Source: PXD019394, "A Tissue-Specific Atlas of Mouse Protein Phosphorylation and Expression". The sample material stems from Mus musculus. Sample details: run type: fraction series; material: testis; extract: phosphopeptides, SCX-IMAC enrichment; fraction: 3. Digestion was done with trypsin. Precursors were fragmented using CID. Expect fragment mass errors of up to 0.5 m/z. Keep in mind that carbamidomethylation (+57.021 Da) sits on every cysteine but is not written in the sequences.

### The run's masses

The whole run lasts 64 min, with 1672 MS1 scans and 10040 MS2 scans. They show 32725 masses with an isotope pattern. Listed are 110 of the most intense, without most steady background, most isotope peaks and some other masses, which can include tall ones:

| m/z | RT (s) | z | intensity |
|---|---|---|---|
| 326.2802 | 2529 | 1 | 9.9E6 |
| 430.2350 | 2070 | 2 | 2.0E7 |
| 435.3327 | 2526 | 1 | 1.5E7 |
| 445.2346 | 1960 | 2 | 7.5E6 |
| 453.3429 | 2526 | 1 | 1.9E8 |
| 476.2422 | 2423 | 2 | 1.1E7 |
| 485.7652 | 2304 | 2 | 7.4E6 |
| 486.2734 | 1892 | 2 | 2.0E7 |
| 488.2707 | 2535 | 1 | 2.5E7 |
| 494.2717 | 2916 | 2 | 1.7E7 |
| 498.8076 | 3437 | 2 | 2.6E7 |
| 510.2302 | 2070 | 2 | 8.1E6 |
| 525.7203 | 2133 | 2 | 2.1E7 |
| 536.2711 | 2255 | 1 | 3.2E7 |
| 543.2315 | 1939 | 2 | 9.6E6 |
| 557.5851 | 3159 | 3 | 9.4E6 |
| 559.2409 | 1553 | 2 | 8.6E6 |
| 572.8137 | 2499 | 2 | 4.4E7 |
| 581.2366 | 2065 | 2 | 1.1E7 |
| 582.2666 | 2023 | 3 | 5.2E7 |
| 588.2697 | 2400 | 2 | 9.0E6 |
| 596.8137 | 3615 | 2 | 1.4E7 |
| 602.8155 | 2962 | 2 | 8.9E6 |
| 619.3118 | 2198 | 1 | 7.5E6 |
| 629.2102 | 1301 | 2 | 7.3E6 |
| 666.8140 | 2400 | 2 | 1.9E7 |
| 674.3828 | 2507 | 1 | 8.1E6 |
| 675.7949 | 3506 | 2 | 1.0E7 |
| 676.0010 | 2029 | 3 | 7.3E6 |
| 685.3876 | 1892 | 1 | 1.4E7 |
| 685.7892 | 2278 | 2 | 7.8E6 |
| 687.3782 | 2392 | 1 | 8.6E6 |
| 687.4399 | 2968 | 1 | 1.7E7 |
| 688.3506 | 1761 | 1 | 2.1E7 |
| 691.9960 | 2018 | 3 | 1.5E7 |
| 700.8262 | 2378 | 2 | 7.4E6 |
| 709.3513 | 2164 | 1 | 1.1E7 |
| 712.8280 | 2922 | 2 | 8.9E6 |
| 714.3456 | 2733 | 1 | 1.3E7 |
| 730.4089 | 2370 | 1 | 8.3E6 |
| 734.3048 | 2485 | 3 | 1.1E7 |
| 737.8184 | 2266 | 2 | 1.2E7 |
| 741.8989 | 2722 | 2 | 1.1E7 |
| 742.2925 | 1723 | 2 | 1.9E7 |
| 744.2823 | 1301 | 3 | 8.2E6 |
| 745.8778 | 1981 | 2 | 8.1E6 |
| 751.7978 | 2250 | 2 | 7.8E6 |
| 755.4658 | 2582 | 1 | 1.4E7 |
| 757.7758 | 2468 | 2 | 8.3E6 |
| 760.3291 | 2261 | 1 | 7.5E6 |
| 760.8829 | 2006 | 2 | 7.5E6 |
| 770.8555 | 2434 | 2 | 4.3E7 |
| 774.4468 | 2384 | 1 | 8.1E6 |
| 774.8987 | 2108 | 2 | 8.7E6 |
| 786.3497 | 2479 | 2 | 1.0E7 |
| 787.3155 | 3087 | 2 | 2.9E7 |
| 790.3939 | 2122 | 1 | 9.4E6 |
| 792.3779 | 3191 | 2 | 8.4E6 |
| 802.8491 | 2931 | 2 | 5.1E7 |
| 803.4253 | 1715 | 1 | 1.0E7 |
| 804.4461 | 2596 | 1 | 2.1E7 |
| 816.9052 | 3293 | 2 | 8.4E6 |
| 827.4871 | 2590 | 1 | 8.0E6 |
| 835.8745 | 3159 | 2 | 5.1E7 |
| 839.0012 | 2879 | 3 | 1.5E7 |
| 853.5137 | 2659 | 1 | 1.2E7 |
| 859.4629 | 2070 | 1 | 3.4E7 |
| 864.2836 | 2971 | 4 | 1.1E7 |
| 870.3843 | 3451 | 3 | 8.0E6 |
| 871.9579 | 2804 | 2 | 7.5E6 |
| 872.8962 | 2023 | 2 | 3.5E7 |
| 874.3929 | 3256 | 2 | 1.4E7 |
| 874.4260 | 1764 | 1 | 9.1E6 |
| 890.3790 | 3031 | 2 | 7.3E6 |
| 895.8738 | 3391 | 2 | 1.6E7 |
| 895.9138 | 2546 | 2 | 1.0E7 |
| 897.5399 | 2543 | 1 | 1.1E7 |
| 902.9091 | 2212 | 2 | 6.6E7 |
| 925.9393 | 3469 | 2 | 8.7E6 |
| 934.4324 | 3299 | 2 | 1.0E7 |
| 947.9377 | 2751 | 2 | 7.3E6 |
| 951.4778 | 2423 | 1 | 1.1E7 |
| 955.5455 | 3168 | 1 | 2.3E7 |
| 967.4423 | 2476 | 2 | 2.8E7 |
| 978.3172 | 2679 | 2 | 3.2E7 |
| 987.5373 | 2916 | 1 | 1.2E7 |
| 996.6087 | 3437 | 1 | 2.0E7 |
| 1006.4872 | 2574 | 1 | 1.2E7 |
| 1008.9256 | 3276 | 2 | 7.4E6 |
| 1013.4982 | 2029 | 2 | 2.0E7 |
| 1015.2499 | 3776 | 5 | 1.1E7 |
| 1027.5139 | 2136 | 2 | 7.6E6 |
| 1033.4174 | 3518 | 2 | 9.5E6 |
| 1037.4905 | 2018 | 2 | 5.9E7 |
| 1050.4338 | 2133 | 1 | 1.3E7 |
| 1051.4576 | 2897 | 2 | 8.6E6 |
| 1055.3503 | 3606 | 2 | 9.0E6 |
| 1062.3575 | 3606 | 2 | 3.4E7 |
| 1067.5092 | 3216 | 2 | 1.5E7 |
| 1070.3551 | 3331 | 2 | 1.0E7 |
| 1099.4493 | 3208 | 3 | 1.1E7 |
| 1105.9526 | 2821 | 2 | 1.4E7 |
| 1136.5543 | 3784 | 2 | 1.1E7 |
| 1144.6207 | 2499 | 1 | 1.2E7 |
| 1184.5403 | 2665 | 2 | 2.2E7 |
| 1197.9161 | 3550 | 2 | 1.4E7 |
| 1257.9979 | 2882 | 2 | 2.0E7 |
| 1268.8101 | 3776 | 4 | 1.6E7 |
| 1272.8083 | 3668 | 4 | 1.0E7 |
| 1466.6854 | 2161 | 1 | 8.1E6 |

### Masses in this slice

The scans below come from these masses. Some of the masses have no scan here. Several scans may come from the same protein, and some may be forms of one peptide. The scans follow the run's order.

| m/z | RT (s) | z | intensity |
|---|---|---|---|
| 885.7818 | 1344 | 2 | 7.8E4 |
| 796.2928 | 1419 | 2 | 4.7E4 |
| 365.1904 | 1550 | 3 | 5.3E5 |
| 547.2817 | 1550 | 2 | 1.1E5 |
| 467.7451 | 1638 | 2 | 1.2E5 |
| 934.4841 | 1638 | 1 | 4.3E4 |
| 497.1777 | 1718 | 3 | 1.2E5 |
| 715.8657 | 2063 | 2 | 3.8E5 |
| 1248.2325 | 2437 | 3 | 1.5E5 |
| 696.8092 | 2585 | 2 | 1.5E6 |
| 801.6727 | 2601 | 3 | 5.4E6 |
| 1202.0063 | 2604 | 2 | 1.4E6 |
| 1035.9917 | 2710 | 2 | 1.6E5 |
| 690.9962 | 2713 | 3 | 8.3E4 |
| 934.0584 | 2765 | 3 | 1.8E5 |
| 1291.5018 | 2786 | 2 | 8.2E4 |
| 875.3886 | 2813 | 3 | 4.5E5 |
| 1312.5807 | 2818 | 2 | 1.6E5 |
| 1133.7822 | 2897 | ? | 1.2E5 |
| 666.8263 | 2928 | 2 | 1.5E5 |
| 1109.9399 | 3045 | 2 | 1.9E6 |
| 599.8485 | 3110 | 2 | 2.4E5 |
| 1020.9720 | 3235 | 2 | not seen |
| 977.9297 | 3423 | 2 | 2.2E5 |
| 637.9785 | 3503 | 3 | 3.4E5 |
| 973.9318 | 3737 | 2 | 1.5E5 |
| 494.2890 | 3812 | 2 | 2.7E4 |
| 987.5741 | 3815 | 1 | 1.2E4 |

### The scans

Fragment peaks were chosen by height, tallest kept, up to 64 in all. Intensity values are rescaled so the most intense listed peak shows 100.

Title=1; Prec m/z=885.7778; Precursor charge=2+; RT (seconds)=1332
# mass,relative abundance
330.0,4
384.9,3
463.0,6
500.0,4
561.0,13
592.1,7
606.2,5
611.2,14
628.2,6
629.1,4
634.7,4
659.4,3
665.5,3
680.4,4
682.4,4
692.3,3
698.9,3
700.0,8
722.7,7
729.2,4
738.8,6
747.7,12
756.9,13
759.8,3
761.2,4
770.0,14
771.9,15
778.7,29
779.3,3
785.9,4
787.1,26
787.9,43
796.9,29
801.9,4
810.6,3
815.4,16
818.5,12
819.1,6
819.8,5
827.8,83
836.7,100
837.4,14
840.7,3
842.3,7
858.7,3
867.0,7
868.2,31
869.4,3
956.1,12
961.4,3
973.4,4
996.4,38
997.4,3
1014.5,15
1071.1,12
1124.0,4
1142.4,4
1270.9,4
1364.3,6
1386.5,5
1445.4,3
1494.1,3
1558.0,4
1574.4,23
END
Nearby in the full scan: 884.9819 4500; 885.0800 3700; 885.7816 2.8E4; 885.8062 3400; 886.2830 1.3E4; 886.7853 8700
Identified fragments: 384.9 is b3 | 500.0 is b4 | 611.2 is b5-H2O | 682.4 is b6-H2O | 722.7 is y12-H3PO4++ | 747.7 is b13-H3PO4++ | 756.9 is y5 | 771.9 is y12++ | 787.1 is y6-H3PO4 | 787.9 is b13-H2O++ | 796.9 is b13++ | 815.4 is b7 | 836.7 is parent-H3PO4++ | 867.0 is y6-H2O | 868.2 is b8-H2O | 956.1 is y7 | 996.4 is b9-H2O | 1014.5 is b9 | 1071.1 is y8 | 1445.4 is b12-H2O | 1574.4 is b13-H2O
Match: EVRDEADAQS(ph)S(ph)DEC
Certainty: 0.99
Protein: DNA-directed RNA polymerase II subunit GRINL1A (Polr2m, Q6P6I6)

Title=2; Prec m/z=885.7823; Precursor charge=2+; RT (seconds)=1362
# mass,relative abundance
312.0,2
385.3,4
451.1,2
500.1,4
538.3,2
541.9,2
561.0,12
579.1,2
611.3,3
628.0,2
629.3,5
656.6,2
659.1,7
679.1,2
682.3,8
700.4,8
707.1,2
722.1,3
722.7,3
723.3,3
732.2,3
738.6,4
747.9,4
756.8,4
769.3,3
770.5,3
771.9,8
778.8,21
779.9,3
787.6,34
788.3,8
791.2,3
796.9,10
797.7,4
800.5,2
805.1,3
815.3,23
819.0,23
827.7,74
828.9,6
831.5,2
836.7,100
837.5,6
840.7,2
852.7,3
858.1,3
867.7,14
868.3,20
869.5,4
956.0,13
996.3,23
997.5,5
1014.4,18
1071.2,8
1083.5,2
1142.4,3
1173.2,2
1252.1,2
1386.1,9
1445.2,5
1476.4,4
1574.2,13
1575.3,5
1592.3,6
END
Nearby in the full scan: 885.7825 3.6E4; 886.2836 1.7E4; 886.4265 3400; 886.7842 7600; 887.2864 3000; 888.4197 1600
The same precursor as scan 1 and at about the same time. Shared peaks include scan 1's b3, b4, b7, b9, b13++, y7 and y8.
Identified fragments: 385.3 is b3 | 500.1 is b4 | 611.3 is b5-H2O | 629.3 is b5 | 659.1 is y5-H3PO4 | 682.3 is b6-H2O | 700.4 is b6 | 722.7 is y12-H3PO4++ | 747.9 is b13-H3PO4++ | 787.6 is b13-H2O++ | 796.9 is b13++ | 815.3 is b7 | 836.7 is parent-H3PO4++ | 858.1 is y7-H3PO4 | 868.3 is b8-H2O | 869.5 is b8-H2O 13C | 956.0 is y7 | 996.3 is b9-H2O | 1014.4 is b9 | 1071.2 is y8 | 1083.5 is b10-H3PO4 | 1173.2 is y10-H3PO4 | 1386.1 is y11 | 1574.2 is b13-H2O | 1592.3 is b13
Match: EVRDEADAQS(ph)S(ph)DEC
Certainty: 0.99
Protein: DNA-directed RNA polymerase II subunit GRINL1A (Polr2m, Q6P6I6)

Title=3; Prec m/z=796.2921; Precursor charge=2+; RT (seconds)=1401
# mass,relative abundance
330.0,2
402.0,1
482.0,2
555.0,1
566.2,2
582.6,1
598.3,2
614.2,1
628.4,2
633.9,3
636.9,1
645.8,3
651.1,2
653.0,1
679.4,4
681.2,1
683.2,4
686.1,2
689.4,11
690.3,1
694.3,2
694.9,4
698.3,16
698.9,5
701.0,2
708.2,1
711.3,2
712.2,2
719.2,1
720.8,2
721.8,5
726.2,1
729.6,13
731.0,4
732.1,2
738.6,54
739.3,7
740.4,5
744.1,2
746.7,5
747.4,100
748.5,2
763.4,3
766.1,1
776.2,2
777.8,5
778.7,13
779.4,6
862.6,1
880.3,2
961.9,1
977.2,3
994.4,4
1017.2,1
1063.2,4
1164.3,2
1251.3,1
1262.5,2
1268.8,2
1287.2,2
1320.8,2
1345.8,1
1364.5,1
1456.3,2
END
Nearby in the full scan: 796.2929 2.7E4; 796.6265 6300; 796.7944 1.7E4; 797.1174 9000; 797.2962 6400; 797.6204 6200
Identified fragments: 330.0 is y3 | 566.2 is b5 | 614.2 is y6-H3PO4 | 633.9 is y12-H3PO4++ | 679.4 is b6 | 747.4 is parent-H3PO4++ | 994.4 is b9 | 1262.5 is b11
Match: INSNHINSNS(ph)TGS(ph)S
Certainty: 0.70
Other possibilities: INSNHINSNST(ph)GS(ph)S 0.15; INSNHINSNS(ph)T(ph)GSS 0.10
Protein: G protein-coupled receptor kinase 5 (Grk5, Q8VEB1)

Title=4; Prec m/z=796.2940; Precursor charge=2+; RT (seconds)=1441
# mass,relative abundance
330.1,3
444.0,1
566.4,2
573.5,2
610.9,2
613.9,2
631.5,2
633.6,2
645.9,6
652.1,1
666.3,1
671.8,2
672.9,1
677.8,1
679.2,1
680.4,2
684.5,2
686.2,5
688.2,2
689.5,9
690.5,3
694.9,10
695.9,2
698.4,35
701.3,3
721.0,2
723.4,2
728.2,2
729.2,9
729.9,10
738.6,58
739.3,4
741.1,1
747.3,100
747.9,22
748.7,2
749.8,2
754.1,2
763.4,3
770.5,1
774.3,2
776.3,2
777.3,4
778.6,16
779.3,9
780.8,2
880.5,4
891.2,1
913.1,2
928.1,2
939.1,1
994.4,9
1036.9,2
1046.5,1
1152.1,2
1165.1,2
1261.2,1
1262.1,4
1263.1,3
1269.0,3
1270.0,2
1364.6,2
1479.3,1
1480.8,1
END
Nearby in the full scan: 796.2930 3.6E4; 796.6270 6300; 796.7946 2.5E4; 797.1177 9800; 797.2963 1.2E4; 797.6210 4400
Identified fragments: 330.1 is y3 | 633.6 is y12-H3PO4++ | 694.9 is b13-H3PO4++ | 701.3 is y7-H3PO4 | 747.3 is parent-H3PO4++ | 880.5 is b8 | 913.1 is y8 | 994.4 is b9
Match: INSNHINSNS(ph)TGS(ph)S
Certainty: 0.55
Other possibilities: INSNHINSNS(ph)T(ph)GSS 0.15; INSNHINSNST(ph)GS(ph)S 0.15; INSNHINSNS(ph)TGSS(ph) 0.05
Protein: G protein-coupled receptor kinase 5 (Grk5, Q8VEB1)

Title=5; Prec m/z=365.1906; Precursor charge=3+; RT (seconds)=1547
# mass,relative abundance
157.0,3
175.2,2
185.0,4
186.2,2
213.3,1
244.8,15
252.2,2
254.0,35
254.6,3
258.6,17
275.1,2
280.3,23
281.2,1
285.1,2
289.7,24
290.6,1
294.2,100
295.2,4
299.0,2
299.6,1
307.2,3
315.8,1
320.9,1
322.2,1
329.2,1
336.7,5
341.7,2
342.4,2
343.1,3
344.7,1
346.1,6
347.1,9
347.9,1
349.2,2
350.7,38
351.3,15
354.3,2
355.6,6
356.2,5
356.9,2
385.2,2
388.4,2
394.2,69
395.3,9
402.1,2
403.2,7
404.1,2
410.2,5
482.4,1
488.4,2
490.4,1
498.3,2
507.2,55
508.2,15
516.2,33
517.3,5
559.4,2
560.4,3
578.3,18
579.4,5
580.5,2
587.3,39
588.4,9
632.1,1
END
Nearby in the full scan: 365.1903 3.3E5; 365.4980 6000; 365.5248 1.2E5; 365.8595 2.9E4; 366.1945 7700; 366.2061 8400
Identified fragments: 254.0 is y4++ | 258.6 is b5++ | 289.7 is y5++ | 294.2 is b6++ | 307.2 is y2 | 350.7 is b7++ | 394.2 is y3 or b8++ | 403.2 is b4 | 404.1 is b4 13C | 410.2 is y8++ | 507.2 is y4 | 508.2 is y4 13C | 516.2 is b5 | 517.3 is b5 13C | 578.3 is y5 | 579.4 is y5 13C | 587.3 is b6 | 588.4 is b6 13C
Match: HHAGLALSCK
Certainty: 0.99
Protein: Cilia- and flagella-associated protein 184 (Cfap184, Q9CR92)

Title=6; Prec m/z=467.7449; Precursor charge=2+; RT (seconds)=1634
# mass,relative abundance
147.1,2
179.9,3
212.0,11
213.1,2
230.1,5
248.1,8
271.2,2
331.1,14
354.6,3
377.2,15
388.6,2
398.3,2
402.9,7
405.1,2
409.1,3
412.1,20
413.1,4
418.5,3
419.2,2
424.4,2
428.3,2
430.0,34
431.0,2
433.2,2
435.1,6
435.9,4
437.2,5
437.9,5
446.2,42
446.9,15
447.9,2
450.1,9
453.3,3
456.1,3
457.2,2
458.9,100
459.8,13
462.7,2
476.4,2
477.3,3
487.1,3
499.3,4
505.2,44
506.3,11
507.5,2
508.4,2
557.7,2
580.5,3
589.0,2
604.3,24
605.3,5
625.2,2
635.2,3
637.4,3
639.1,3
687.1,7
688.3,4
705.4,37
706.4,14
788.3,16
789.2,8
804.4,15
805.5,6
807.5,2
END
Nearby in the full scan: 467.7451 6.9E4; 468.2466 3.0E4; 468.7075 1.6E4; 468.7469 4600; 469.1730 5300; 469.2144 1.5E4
Identified fragments: 147.1 is y1 | 212.0 is b2-H2O | 248.1 is y2 | 331.1 is b3 | 377.2 is y3 | 412.1 is b4-H2O | 413.1 is b4-H2O 13C | 430.0 is b4 | 431.0 is b4 13C | 458.9 is parent-H2O++ | 487.1 is y4-H2O | 505.2 is y4 | 506.3 is y4 13C | 604.3 is y5 | 605.3 is y5 13C | 705.4 is y6 | 706.4 is y6 13C | 788.3 is b7 | 789.2 is b7 13C | 804.4 is y7 | 805.5 is y7 13C
Match: (carb)-SVTVQETK
Certainty: 0.85
Other possibilities: anything else 0.15
Protein: Kininogen-1 (Kng1, O08677)

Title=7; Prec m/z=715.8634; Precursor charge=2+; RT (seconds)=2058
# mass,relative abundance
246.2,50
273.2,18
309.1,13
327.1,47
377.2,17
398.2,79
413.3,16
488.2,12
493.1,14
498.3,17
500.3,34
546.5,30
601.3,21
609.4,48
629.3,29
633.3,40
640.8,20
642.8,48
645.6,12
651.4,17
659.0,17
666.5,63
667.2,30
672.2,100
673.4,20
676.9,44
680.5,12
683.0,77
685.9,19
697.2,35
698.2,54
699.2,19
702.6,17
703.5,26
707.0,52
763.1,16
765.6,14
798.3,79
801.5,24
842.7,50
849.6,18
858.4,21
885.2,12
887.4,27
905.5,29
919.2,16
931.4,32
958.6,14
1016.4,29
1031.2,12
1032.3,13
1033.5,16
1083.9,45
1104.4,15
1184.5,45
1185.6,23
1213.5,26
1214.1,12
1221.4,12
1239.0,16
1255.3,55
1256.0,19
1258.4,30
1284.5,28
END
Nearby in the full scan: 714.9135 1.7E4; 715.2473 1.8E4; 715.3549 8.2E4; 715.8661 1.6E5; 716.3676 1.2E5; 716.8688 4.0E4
Identified fragments: 309.1 is b3-H2O | 327.1 is b3 | 398.2 is b4 | 498.3 is a5 | 546.5 is y5 | 609.4 is y12++ | 633.3 is y6 | 659.0 is y13++ | 707.0 is parent-H2O++ | 798.3 is b8 | 887.4 is y9-H2O | 905.5 is y9 | 1016.4 is y10-NH3 | 1033.5 is y10 | 1104.4 is y11 | 1213.5 is b12 | 1284.5 is b13
Match: (carb)-AVLAQGQSSEQAAK
Certainty: 0.90
Protein: Protein deacetylase HDAC6 (Hdac6, Q9Z2V5)

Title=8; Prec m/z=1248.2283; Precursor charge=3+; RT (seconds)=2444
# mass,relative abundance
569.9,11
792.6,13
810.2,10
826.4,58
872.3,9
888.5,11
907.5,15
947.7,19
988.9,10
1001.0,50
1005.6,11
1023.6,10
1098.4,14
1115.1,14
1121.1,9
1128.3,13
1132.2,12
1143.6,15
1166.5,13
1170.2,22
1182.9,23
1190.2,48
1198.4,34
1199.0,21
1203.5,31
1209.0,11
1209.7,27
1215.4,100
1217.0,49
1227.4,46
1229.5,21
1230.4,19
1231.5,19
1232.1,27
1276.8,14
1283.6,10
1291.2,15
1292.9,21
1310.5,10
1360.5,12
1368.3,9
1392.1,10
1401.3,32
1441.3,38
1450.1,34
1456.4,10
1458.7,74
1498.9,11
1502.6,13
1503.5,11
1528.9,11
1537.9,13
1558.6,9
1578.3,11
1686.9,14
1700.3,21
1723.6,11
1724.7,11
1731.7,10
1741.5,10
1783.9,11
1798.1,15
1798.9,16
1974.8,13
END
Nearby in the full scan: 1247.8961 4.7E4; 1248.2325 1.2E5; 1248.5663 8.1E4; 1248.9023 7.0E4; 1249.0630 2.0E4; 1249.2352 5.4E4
Identified fragments: 826.4 is y8 | 907.5 is y9-H2O | 1001.0 is y20++ | 1005.6 is y10-NH3 or b19++ | 1143.6 is y23++ | 1215.4 is parent-H3PO4+++ | 1217.0 is b23-H2O++ | 1227.4 is b24-H3PO4++ | 1276.8 is b24++ | 1360.5 is b26++ or b27-H3PO4++ | 1450.1 is b28-H2O++ or b28-NH3++ | 1456.4 is b13 | 1458.7 is b28++ | 1502.6 is y15 | 1503.5 is y15 13C | 1528.9 is y30-H2O++ | 1537.9 is y30++ | 1723.6 is b16-H2O | 1724.7 is b16-H2O 13C | 1731.7 is y17 | 1741.5 is b16 or b34++
Match: MSQPGS(ph)PS(ph)PKTPTPSTPGDTQPNTPAPVPPAEDGIK with an M+1 precursor
Certainty: 0.30
Other possibilities: MS(ph)QPGSPS(ph)PKTPTPSTPGDTQPNTPAPVPPAEDGIK with an M+1 precursor 0.15; MSQPGS(ph)PSPKT(ph)PTPSTPGDTQPNTPAPVPPAEDGIK with an M+1 precursor 0.10; MSQPGS(ph)PSPKTPT(ph)PSTPGDTQPNTPAPVPPAEDGIK with an M+1 precursor 0.10; anything else 0.35
Protein: Chromodomain-helicase-DNA-binding protein 4 (Chd4, Q6PDQ2), if the peptide is right

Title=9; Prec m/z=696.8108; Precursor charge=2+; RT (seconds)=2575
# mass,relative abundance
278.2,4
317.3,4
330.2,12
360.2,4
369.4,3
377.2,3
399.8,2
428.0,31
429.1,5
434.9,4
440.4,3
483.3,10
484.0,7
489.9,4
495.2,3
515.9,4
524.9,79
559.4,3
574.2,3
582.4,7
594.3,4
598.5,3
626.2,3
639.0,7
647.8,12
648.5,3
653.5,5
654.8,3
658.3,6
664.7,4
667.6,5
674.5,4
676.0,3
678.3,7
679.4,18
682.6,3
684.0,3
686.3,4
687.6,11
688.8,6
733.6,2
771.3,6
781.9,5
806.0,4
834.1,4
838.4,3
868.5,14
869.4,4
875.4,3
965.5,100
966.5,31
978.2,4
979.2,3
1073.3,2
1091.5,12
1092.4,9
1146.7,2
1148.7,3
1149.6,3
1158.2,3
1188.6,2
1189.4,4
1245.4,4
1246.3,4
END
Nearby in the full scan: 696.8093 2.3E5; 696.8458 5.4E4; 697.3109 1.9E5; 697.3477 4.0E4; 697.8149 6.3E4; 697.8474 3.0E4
Identified fragments: 330.2 is b3-H3PO4 | 428.0 is b3 | 429.1 is b3 13C | 483.3 is y9++ | 524.9 is b4 or y10-H3PO4++ | 559.4 is y5 | 594.3 is a5 | 647.8 is parent-H3PO4++ | 687.6 is parent-H2O++ | 771.3 is y7 | 834.1 is b7 | 868.5 is y8 | 869.4 is y8 13C | 965.5 is y9 | 966.5 is y9 13C | 1091.5 is b10-H3PO4 | 1092.4 is b10-H3PO4 13C | 1189.4 is b10 | 1246.3 is b11
Match: MDT(ph)PPPDEILGK
Certainty: 0.99
Protein: Coiled-coil domain-containing protein 89 (Ccdc89, Q9DA73)

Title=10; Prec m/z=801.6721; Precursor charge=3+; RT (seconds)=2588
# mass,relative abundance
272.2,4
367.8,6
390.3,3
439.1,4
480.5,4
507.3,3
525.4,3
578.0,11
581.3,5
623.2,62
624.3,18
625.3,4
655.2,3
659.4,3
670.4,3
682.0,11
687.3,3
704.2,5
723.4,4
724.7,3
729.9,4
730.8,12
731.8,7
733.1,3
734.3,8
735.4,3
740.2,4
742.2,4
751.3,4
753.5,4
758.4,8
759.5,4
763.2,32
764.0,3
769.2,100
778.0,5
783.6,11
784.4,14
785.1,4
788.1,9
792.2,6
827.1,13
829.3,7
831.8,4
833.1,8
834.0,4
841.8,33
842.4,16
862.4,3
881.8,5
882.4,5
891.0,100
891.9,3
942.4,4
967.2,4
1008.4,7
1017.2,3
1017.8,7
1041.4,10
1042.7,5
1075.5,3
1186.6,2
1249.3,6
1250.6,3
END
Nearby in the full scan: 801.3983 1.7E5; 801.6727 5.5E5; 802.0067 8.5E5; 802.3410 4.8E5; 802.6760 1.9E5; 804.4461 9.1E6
Identified fragments: 272.2 is y2 | 439.1 is y3 | 525.4 is y5-H3PO4 | 578.0 is b10++ | 623.2 is y5 | 624.3 is y5 13C | 682.0 is y11++ | 751.3 is y6 | 769.2 is parent-H3PO4+++ | 778.0 is b14-H3PO4++ | 788.1 is y13++ or y14-H3PO4++ | 827.1 is b14++ | 829.3 is b7 | 841.8 is b15-H3PO4++ | 862.4 is y7-H2O | 891.0 is b15++ | 942.4 is b8 | 967.2 is y8 | 1041.4 is b9 | 1249.3 is y10
Match: RPPS(ph)PDVIVLS(ph)DSEQPSS(ph)PR
Certainty: 0.60
Other possibilities: RPPS(ph)PDVIVLSDS(ph)EQPSS(ph)PR 0.30
Protein: Transcriptional repressor p66 alpha (Gatad2a, Q8CHY6)

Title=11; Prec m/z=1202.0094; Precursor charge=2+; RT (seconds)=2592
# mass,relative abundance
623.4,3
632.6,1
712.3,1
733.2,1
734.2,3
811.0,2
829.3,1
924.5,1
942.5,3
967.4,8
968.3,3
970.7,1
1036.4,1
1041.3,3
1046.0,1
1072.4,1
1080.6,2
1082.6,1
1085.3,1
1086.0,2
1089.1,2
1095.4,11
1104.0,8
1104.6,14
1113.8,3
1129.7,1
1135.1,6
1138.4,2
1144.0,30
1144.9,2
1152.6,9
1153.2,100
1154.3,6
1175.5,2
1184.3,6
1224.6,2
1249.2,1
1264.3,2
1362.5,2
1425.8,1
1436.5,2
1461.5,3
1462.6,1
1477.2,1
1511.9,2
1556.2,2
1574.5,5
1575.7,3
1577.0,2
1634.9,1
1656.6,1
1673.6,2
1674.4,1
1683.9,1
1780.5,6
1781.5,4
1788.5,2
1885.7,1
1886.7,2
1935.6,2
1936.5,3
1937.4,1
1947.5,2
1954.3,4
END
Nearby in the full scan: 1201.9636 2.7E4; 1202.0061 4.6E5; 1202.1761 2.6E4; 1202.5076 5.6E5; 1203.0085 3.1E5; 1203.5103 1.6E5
Identified fragments: none
Match: no peptide assigned

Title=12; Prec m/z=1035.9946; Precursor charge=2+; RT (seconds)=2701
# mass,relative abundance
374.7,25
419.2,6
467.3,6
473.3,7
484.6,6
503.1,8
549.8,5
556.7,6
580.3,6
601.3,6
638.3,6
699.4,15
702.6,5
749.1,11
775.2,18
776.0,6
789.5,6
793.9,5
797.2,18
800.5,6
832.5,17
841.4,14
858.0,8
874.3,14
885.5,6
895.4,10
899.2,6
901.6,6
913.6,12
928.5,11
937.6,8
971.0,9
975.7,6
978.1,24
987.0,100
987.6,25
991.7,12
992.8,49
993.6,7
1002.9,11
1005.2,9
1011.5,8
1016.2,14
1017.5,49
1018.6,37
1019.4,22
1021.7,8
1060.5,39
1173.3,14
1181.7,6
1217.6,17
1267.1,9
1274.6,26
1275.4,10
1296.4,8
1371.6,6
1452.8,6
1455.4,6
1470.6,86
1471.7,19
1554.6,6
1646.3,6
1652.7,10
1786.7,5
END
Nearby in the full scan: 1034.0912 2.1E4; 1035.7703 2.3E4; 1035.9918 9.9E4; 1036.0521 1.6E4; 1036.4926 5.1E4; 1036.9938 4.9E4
Identified fragments: 419.2 is y4 | 503.1 is b4-H3PO4 | 699.4 is b6-H3PO4 | 775.2 is y7 | 776.0 is y7 13C | 797.2 is b6 | 841.4 is y16-H3PO4++ | 874.3 is y8 | 913.6 is b8-H3PO4 | 987.0 is parent-H3PO4++ | 1011.5 is b8 | 1060.5 is y10 | 1173.3 is y11 | 1274.6 is y12 | 1275.4 is y12 13C | 1296.4 is b11 | 1452.8 is y14-H2O | 1455.4 is b13-H3PO4 | 1470.6 is y14 | 1471.7 is y14 13C | 1554.6 is b14-H3PO4 | 1652.7 is b14
Match: YQT(ph)QPVTLGEVEQVQSGK
Certainty: 0.99
Protein: Supervillin (Svil, Q8K4L3)

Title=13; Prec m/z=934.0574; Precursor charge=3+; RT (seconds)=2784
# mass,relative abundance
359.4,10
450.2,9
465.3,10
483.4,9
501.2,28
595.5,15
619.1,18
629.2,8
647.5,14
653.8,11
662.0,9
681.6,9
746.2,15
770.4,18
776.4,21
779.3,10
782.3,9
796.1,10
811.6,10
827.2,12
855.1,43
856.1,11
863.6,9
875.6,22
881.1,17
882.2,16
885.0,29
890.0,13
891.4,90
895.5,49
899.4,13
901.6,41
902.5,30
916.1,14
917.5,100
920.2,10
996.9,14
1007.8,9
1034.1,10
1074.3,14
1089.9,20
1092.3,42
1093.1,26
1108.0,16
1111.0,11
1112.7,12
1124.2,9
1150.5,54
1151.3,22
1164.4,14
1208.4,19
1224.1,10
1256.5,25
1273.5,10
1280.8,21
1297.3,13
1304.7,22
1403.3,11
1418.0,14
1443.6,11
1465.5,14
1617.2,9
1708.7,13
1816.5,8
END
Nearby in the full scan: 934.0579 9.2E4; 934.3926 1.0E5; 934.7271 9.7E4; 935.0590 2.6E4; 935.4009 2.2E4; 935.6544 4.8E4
Identified fragments: 501.2 is b6 | 681.6 is b15++ | 746.2 is b16-H2O++ or y13-H2O++ | 770.4 is b17-H3PO4++ | 855.1 is b18++ | 901.6 is parent-H3PO4+++ | 1074.3 is y9-H2O | 1092.3 is y9 | 1093.1 is y9 13C | 1124.2 is b23++ | 1150.5 is y21++ | 1273.5 is y11-H2O or b14-H2O | 1708.7 is b18
Match: EAGGSVPGGS(ph)PEDAAFQAPLAQESCCK
Certainty: 0.60
Other possibilities: anything else 0.40
Protein: Tesmin (Tesmin, Q9WTJ6), if the peptide is right

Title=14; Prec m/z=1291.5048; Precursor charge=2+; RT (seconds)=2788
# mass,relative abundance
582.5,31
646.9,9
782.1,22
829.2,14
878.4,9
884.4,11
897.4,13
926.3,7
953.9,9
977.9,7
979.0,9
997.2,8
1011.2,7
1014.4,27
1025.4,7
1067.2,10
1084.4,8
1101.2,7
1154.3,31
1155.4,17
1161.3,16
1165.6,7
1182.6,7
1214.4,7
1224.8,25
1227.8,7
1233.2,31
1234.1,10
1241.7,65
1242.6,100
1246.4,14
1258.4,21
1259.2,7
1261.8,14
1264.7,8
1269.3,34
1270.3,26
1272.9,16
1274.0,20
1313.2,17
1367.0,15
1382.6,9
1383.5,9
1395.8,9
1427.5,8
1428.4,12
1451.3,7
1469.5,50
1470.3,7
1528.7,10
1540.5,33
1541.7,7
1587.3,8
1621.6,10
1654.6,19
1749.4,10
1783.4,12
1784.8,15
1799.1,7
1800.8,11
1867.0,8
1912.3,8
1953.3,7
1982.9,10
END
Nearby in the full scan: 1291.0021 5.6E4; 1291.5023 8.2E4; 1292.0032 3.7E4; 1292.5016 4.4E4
Identified fragments: 582.5 is y5 | 782.1 is y7 | 829.2 is b7-H3PO4 | 897.4 is y8 | 1014.4 is b9-H3PO4 | 1025.4 is y9 | 1084.4 is a9 | 1101.2 is b10-H3PO4 | 1154.3 is y10 | 1155.4 is y10 13C | 1214.4 is b11-H3PO4 | 1241.7 is parent-H3PO4++ | 1269.3 is y11 | 1270.3 is y11 13C | 1382.6 is y12 | 1383.5 is y12 13C | 1427.5 is b12 | 1469.5 is y13 | 1470.3 is y13 13C | 1540.5 is y14 | 1541.7 is y14 13C | 1654.6 is y15 | 1783.4 is y16
Match: NES(ph)EEEENASLDEQDSLGACFK with an M+1 precursor
Certainty: 0.98
Protein: Histone lysine demethylase PHF8 (Phf8, Q80TJ7)

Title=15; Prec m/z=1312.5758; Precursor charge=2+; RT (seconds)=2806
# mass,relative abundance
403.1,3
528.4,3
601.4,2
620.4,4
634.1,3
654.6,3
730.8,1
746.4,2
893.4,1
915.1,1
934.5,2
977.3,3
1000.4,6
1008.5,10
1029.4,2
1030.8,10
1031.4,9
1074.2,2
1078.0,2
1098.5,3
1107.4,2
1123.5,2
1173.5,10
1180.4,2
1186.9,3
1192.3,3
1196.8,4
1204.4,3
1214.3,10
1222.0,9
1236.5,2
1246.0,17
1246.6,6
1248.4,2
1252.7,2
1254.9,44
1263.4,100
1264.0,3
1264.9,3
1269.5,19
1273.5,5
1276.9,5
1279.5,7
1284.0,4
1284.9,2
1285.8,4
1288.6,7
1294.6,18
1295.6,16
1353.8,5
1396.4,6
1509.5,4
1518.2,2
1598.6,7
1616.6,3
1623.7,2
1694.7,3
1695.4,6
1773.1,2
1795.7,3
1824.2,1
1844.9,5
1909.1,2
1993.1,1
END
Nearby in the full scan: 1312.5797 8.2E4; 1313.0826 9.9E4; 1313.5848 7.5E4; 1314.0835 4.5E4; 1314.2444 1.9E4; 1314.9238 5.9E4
Identified fragments: 403.1 is y3 | 601.4 is y5-NH3 | 746.4 is y6 | 893.4 is y7 | 1008.5 is y8 | 1030.8 is y19++ | 1098.5 is b11-NH3 | 1123.5 is y9 | 1173.5 is y22++ | 1222.0 is y23++ | 1263.4 is parent-H3PO4++ | 1288.6 is b14-H3PO4 | 1509.5 is y13 | 1598.6 is b16-H2O | 1616.6 is b16 | 1694.7 is y15 | 1795.7 is y16 | 1909.1 is b19-H3PO4
Match: T(ph)PPSTPPATANLSADDDFQNTDLR
Certainty: 0.95
Protein: Deoxynucleoside triphosphate triphosphohydrolase SAMHD1 (Samhd1, Q60710)

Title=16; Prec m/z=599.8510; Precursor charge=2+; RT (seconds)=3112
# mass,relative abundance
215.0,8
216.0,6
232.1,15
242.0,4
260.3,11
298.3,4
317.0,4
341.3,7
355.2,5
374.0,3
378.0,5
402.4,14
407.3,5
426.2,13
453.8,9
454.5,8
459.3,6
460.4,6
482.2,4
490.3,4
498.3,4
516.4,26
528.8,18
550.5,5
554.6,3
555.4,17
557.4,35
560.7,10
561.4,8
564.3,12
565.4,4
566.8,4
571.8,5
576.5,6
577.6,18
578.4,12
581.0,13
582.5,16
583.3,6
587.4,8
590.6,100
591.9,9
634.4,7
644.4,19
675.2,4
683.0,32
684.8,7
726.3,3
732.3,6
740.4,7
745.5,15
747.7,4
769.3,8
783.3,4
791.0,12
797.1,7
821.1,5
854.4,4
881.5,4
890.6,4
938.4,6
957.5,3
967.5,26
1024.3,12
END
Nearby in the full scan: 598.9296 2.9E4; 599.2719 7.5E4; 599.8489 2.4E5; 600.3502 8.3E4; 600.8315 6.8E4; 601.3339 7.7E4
Identified fragments: 232.1 is y2 | 355.2 is b3 | 402.4 is y4 | 426.2 is a4 | 459.3 is y5 | 498.3 is y6-H2O | 516.4 is y6 | 528.8 is y12++ | 555.4 is b5 | 587.4 is y7 | 590.6 is parent-H2O++ | 644.4 is y8 | 740.4 is b8 | 745.5 is y9 | 854.4 is b10 | 957.5 is y11 | 967.5 is b11
Match: (carb)-VVLVTGAGGGLGR
Certainty: 0.90
Protein: Peroxisomal multifunctional enzyme type 2 (Hsd17b4, P51660)

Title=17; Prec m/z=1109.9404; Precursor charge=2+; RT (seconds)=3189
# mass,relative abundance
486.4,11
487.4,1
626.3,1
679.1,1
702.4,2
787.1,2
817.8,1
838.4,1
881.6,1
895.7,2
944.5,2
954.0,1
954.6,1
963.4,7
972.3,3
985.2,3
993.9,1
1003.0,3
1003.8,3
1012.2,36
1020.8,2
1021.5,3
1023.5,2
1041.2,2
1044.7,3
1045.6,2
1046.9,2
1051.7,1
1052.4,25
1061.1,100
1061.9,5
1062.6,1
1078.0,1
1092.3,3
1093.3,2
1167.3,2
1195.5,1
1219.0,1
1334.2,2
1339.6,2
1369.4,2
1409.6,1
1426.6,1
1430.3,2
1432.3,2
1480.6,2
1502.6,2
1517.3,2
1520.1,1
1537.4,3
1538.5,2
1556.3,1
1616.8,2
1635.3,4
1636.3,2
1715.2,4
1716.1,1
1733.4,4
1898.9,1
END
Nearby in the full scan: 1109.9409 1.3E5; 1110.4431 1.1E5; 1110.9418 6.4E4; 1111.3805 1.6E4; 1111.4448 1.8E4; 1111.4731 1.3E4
Identified fragments: 486.4 is y5 | 487.4 is y5 13C | 787.1 is b7 | 1061.1 is parent-H3PO4++ | 1167.3 is y12-H3PO4 | 1334.2 is y13-H3PO4 | 1635.3 is b15-H3PO4 | 1636.3 is b15-H3PO4 13C | 1733.4 is b15
Match: FALLQVDS(ph)GS(ph)GS(ph)DSEPGKGK
Certainty: 0.65
Other possibilities: FALLQVDS(ph)GS(ph)GSDS(ph)EPGKGK 0.10; FALLQVDS(ph)GSGS(ph)DS(ph)EPGKGK 0.10; anything else 0.15
Protein: G kinase-anchoring protein 1 (Gkap1, Q9JMB0), if the peptide is right

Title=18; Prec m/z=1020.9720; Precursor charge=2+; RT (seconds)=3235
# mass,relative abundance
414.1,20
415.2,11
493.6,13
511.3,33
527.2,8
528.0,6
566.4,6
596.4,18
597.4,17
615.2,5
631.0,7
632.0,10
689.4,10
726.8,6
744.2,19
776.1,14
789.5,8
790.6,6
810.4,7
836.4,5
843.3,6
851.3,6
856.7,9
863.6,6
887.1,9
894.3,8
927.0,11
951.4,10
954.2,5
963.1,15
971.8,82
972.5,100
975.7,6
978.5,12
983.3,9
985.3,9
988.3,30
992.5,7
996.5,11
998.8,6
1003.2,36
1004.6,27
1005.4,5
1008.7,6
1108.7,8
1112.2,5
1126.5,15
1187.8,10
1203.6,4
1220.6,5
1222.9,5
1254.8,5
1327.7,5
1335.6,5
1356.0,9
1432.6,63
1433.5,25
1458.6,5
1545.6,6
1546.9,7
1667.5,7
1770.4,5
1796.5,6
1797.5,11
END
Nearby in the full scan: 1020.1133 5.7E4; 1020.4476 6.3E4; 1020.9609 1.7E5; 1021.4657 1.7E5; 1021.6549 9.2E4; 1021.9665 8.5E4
Identified fragments: none
Match: unknown

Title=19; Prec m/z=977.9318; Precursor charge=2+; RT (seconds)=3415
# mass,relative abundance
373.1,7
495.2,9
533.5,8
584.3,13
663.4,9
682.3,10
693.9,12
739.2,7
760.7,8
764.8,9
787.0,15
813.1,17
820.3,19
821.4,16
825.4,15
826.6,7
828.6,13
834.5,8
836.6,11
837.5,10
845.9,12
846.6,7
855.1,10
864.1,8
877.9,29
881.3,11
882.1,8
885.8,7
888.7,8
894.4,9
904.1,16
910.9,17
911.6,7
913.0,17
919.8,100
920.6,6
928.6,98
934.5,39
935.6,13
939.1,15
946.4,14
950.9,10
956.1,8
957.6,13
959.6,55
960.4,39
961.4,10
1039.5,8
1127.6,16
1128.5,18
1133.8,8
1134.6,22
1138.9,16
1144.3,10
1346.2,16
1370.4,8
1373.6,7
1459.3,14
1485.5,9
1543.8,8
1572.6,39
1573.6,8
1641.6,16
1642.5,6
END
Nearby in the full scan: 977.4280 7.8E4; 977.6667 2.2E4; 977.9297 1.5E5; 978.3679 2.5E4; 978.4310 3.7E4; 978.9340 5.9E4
Identified fragments: 495.2 is y4 | 584.3 is b5 | 787.0 is b14++ | 820.3 is y7 | 834.5 is y15-H3PO4++ | 855.1 is b16-H3PO4++ | 877.9 is y16-H3PO4++ | 904.1 is b16++ | 928.6 is parent-H3PO4++ | 957.6 is y8 | 1127.6 is y10 | 1134.6 is b10 | 1370.4 is y12 | 1459.3 is b13 | 1485.5 is y13 | 1572.6 is b14 | 1573.6 is b14 13C | 1641.6 is b15-H2O
Match: TSS(ph)LDNEGLHPDLLSFE with an M+1 precursor
Certainty: 0.60
Other possibilities: TS(ph)SLDNEGLHPDLLSFE with an M+1 precursor 0.25; anything else 0.15
Protein: Predicted gene 7694 (Gm7694, J3QNH8)

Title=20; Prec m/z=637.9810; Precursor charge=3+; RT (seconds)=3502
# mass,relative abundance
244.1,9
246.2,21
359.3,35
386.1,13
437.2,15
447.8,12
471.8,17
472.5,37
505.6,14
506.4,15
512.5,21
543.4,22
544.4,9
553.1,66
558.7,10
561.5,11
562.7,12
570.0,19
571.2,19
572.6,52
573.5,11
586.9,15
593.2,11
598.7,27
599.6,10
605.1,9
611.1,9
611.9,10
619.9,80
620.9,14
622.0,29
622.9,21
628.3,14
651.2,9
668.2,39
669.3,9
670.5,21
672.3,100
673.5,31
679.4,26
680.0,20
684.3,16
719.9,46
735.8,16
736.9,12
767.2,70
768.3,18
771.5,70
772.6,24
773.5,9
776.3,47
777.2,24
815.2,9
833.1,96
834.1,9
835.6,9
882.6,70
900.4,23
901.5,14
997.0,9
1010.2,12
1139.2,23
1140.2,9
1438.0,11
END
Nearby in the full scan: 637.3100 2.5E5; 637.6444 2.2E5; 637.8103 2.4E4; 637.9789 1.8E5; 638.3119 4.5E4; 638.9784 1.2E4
Identified fragments: 246.2 is y2 | 359.3 is y3 | 472.5 is y4 | 505.6 is b9++ | 543.4 is y5 | 544.4 is y5 13C | 553.1 is b5 | 570.0 is b10++ or b6-H3PO4 | 572.6 is y10++ | 619.9 is b11++ | 622.0 is y11++ | 651.2 is b6-NH3 | 668.2 is b6 | 672.3 is y6 | 679.4 is y12++ | 684.3 is b12++ | 719.9 is b13++ | 735.8 is y13++ | 767.2 is b7 | 768.3 is b7 13C | 771.5 is y7 | 772.6 is y7 13C | 776.3 is b14++ | 833.1 is b15++ | 882.6 is b16++ | 900.4 is y8 | 901.5 is y8 13C | 1010.2 is b9 | 1139.2 is b10 | 1140.2 is b10 13C
Match: GS(ph)SQLDVNEEVEALIVK with an M+2 precursor
Certainty: 0.50
Other possibilities: GSS(ph)QLDVNEEVEALIVK with an M+2 precursor 0.45
Protein: Multidrug resistance-associated protein 1 (Abcc1, O35379)

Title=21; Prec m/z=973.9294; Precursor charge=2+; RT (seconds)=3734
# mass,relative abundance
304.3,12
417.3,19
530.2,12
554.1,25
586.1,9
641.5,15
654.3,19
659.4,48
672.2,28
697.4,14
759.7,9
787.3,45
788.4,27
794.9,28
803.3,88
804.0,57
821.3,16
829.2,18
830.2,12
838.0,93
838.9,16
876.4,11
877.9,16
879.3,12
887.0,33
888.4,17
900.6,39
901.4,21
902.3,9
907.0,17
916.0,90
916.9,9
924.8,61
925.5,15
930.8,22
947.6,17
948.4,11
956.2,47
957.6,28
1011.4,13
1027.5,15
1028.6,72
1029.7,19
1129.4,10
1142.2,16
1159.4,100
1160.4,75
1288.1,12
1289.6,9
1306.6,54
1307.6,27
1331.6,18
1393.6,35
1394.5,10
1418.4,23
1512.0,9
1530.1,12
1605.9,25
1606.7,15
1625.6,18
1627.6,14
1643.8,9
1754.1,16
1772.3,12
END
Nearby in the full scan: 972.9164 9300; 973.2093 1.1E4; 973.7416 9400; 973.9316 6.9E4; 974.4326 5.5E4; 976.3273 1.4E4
Identified fragments: 304.3 is y2 | 417.3 is y3 | 530.2 is y4 | 554.1 is b5 | 641.5 is y5-H2O or b6 | 659.4 is y5 | 697.4 is y11++ | 787.3 is y6 | 803.3 is y13++ | 821.3 is b8-H3PO4 | 838.0 is y14-H3PO4++ | 887.0 is y14++ | 900.6 is y7 | 924.8 is parent-H3PO4++ | 1028.6 is y8 | 1029.7 is y8 13C | 1159.4 is y9 | 1289.6 is y10-NH3 | 1306.6 is y10 | 1307.6 is y10 13C | 1393.6 is y11 | 1394.5 is y11 13C | 1605.9 is y13 | 1606.7 is y13 13C | 1625.6 is b14-H2O | 1643.8 is b14
Match: SSS(ph)PDSFMQLQELLER
Certainty: 0.95
Protein: BEN domain containing 2 (Bend2, A0A140LIQ5)

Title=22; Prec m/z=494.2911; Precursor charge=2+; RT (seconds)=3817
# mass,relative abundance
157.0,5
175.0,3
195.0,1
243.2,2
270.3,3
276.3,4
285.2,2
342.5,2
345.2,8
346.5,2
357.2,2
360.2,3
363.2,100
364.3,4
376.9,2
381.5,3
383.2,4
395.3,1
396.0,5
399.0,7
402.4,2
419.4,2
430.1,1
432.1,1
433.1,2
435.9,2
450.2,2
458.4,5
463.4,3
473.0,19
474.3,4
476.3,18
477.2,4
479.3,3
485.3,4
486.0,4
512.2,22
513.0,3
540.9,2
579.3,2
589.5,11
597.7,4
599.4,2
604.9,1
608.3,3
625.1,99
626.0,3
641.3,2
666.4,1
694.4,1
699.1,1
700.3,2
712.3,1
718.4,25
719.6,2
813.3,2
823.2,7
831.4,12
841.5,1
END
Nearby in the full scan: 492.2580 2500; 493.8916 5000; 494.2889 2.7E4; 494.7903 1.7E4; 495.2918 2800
Identified fragments: 157.0 is b1 | 276.3 is y2 | 383.2 is b3 | 476.3 is y4 | 477.2 is y4 13C | 485.3 is parent-H2O++ | 512.2 is b4 | 513.0 is b4 13C | 700.3 is y6-H2O | 718.4 is y6 | 831.4 is y7
Match: (carb)-LLIESLEK
Certainty: 0.85
Other possibilities: anything else 0.15
Protein: TBC1 domain family member 15 (Tbc1d15, Q9CXF4)

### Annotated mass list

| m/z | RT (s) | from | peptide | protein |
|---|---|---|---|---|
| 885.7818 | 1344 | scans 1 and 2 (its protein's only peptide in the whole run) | EVRDEADAQS(ph)S(ph)DEC | Polr2m (rests on one peptide) |
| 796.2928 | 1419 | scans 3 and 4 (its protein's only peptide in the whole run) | INSNHINSNS(ph)TGS(ph)S (site uncertain) | Grk5 (rests on one peptide) |
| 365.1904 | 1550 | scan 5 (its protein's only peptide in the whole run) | HHAGLALSCK | Cfap184 (rests on one peptide) |
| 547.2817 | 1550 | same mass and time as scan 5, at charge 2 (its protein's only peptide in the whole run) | HHAGLALSCK | Cfap184 (rests on one peptide) |
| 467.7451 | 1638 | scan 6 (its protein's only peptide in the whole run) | (carb)-SVTVQETK | Kng1 (rests on one peptide) |
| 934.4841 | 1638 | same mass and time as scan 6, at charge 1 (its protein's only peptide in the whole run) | (carb)-SVTVQETK | Kng1 (rests on one peptide) |
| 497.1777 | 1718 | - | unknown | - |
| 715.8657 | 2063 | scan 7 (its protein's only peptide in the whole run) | (carb)-AVLAQGQSSEQAAK | Hdac6 (rests on one peptide) |
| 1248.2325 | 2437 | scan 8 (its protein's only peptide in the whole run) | MSQPGS(ph)PS(ph)PKTPTPSTPGDTQPNTPAPVPPAEDGIK with an M+1 precursor (only a guess) | Chd4, if the peptide is right (rests on one peptide) |
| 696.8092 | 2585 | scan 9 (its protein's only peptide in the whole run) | MDT(ph)PPPDEILGK | Ccdc89 (rests on one peptide) |
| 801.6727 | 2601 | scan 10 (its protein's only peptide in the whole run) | RPPS(ph)PDVIVLS(ph)DSEQPSS(ph)PR (site uncertain) | Gatad2a (rests on one peptide) |
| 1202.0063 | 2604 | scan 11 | unknown | - |
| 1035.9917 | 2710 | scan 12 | YQT(ph)QPVTLGEVEQVQSGK | Svil |
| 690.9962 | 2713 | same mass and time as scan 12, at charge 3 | YQT(ph)QPVTLGEVEQVQSGK | Svil |
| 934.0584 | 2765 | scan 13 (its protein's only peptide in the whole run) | EAGGSVPGGS(ph)PEDAAFQAPLAQESCCK (uncertain) | Tesmin, if the peptide is right (rests on one peptide) |
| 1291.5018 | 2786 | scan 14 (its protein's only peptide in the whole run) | NES(ph)EEEENASLDEQDSLGACFK with an M+1 precursor | Phf8 (rests on one peptide) |
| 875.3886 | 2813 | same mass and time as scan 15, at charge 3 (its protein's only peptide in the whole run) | T(ph)PPSTPPATANLSADDDFQNTDLR | Samhd1 (rests on one peptide) |
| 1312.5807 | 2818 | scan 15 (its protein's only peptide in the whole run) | T(ph)PPSTPPATANLSADDDFQNTDLR | Samhd1 (rests on one peptide) |
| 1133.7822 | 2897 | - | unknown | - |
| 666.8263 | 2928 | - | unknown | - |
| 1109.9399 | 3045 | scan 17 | FALLQVDS(ph)GS(ph)GS(ph)DSEPGKGK (uncertain) | Gkap1, if the peptide is right |
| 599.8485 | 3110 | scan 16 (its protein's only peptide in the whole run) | (carb)-VVLVTGAGGGLGR | Hsd17b4 (rests on one peptide) |
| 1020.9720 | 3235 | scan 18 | unknown | - |
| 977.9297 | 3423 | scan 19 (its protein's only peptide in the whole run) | TSS(ph)LDNEGLHPDLLSFE with an M+1 precursor (site uncertain) | Predicted gene 7694 (J3QNH8) (rests on one peptide) |
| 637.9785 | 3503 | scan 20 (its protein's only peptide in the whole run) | GS(ph)SQLDVNEEVEALIVK with an M+2 precursor (site uncertain) | Abcc1 (rests on one peptide) |
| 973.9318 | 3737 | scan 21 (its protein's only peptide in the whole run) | SSS(ph)PDSFMQLQELLER | Bend2 (rests on one peptide) |
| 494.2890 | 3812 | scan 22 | (carb)-LLIESLEK | Tbc1d15 |
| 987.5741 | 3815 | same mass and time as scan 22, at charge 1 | (carb)-LLIESLEK | Tbc1d15 |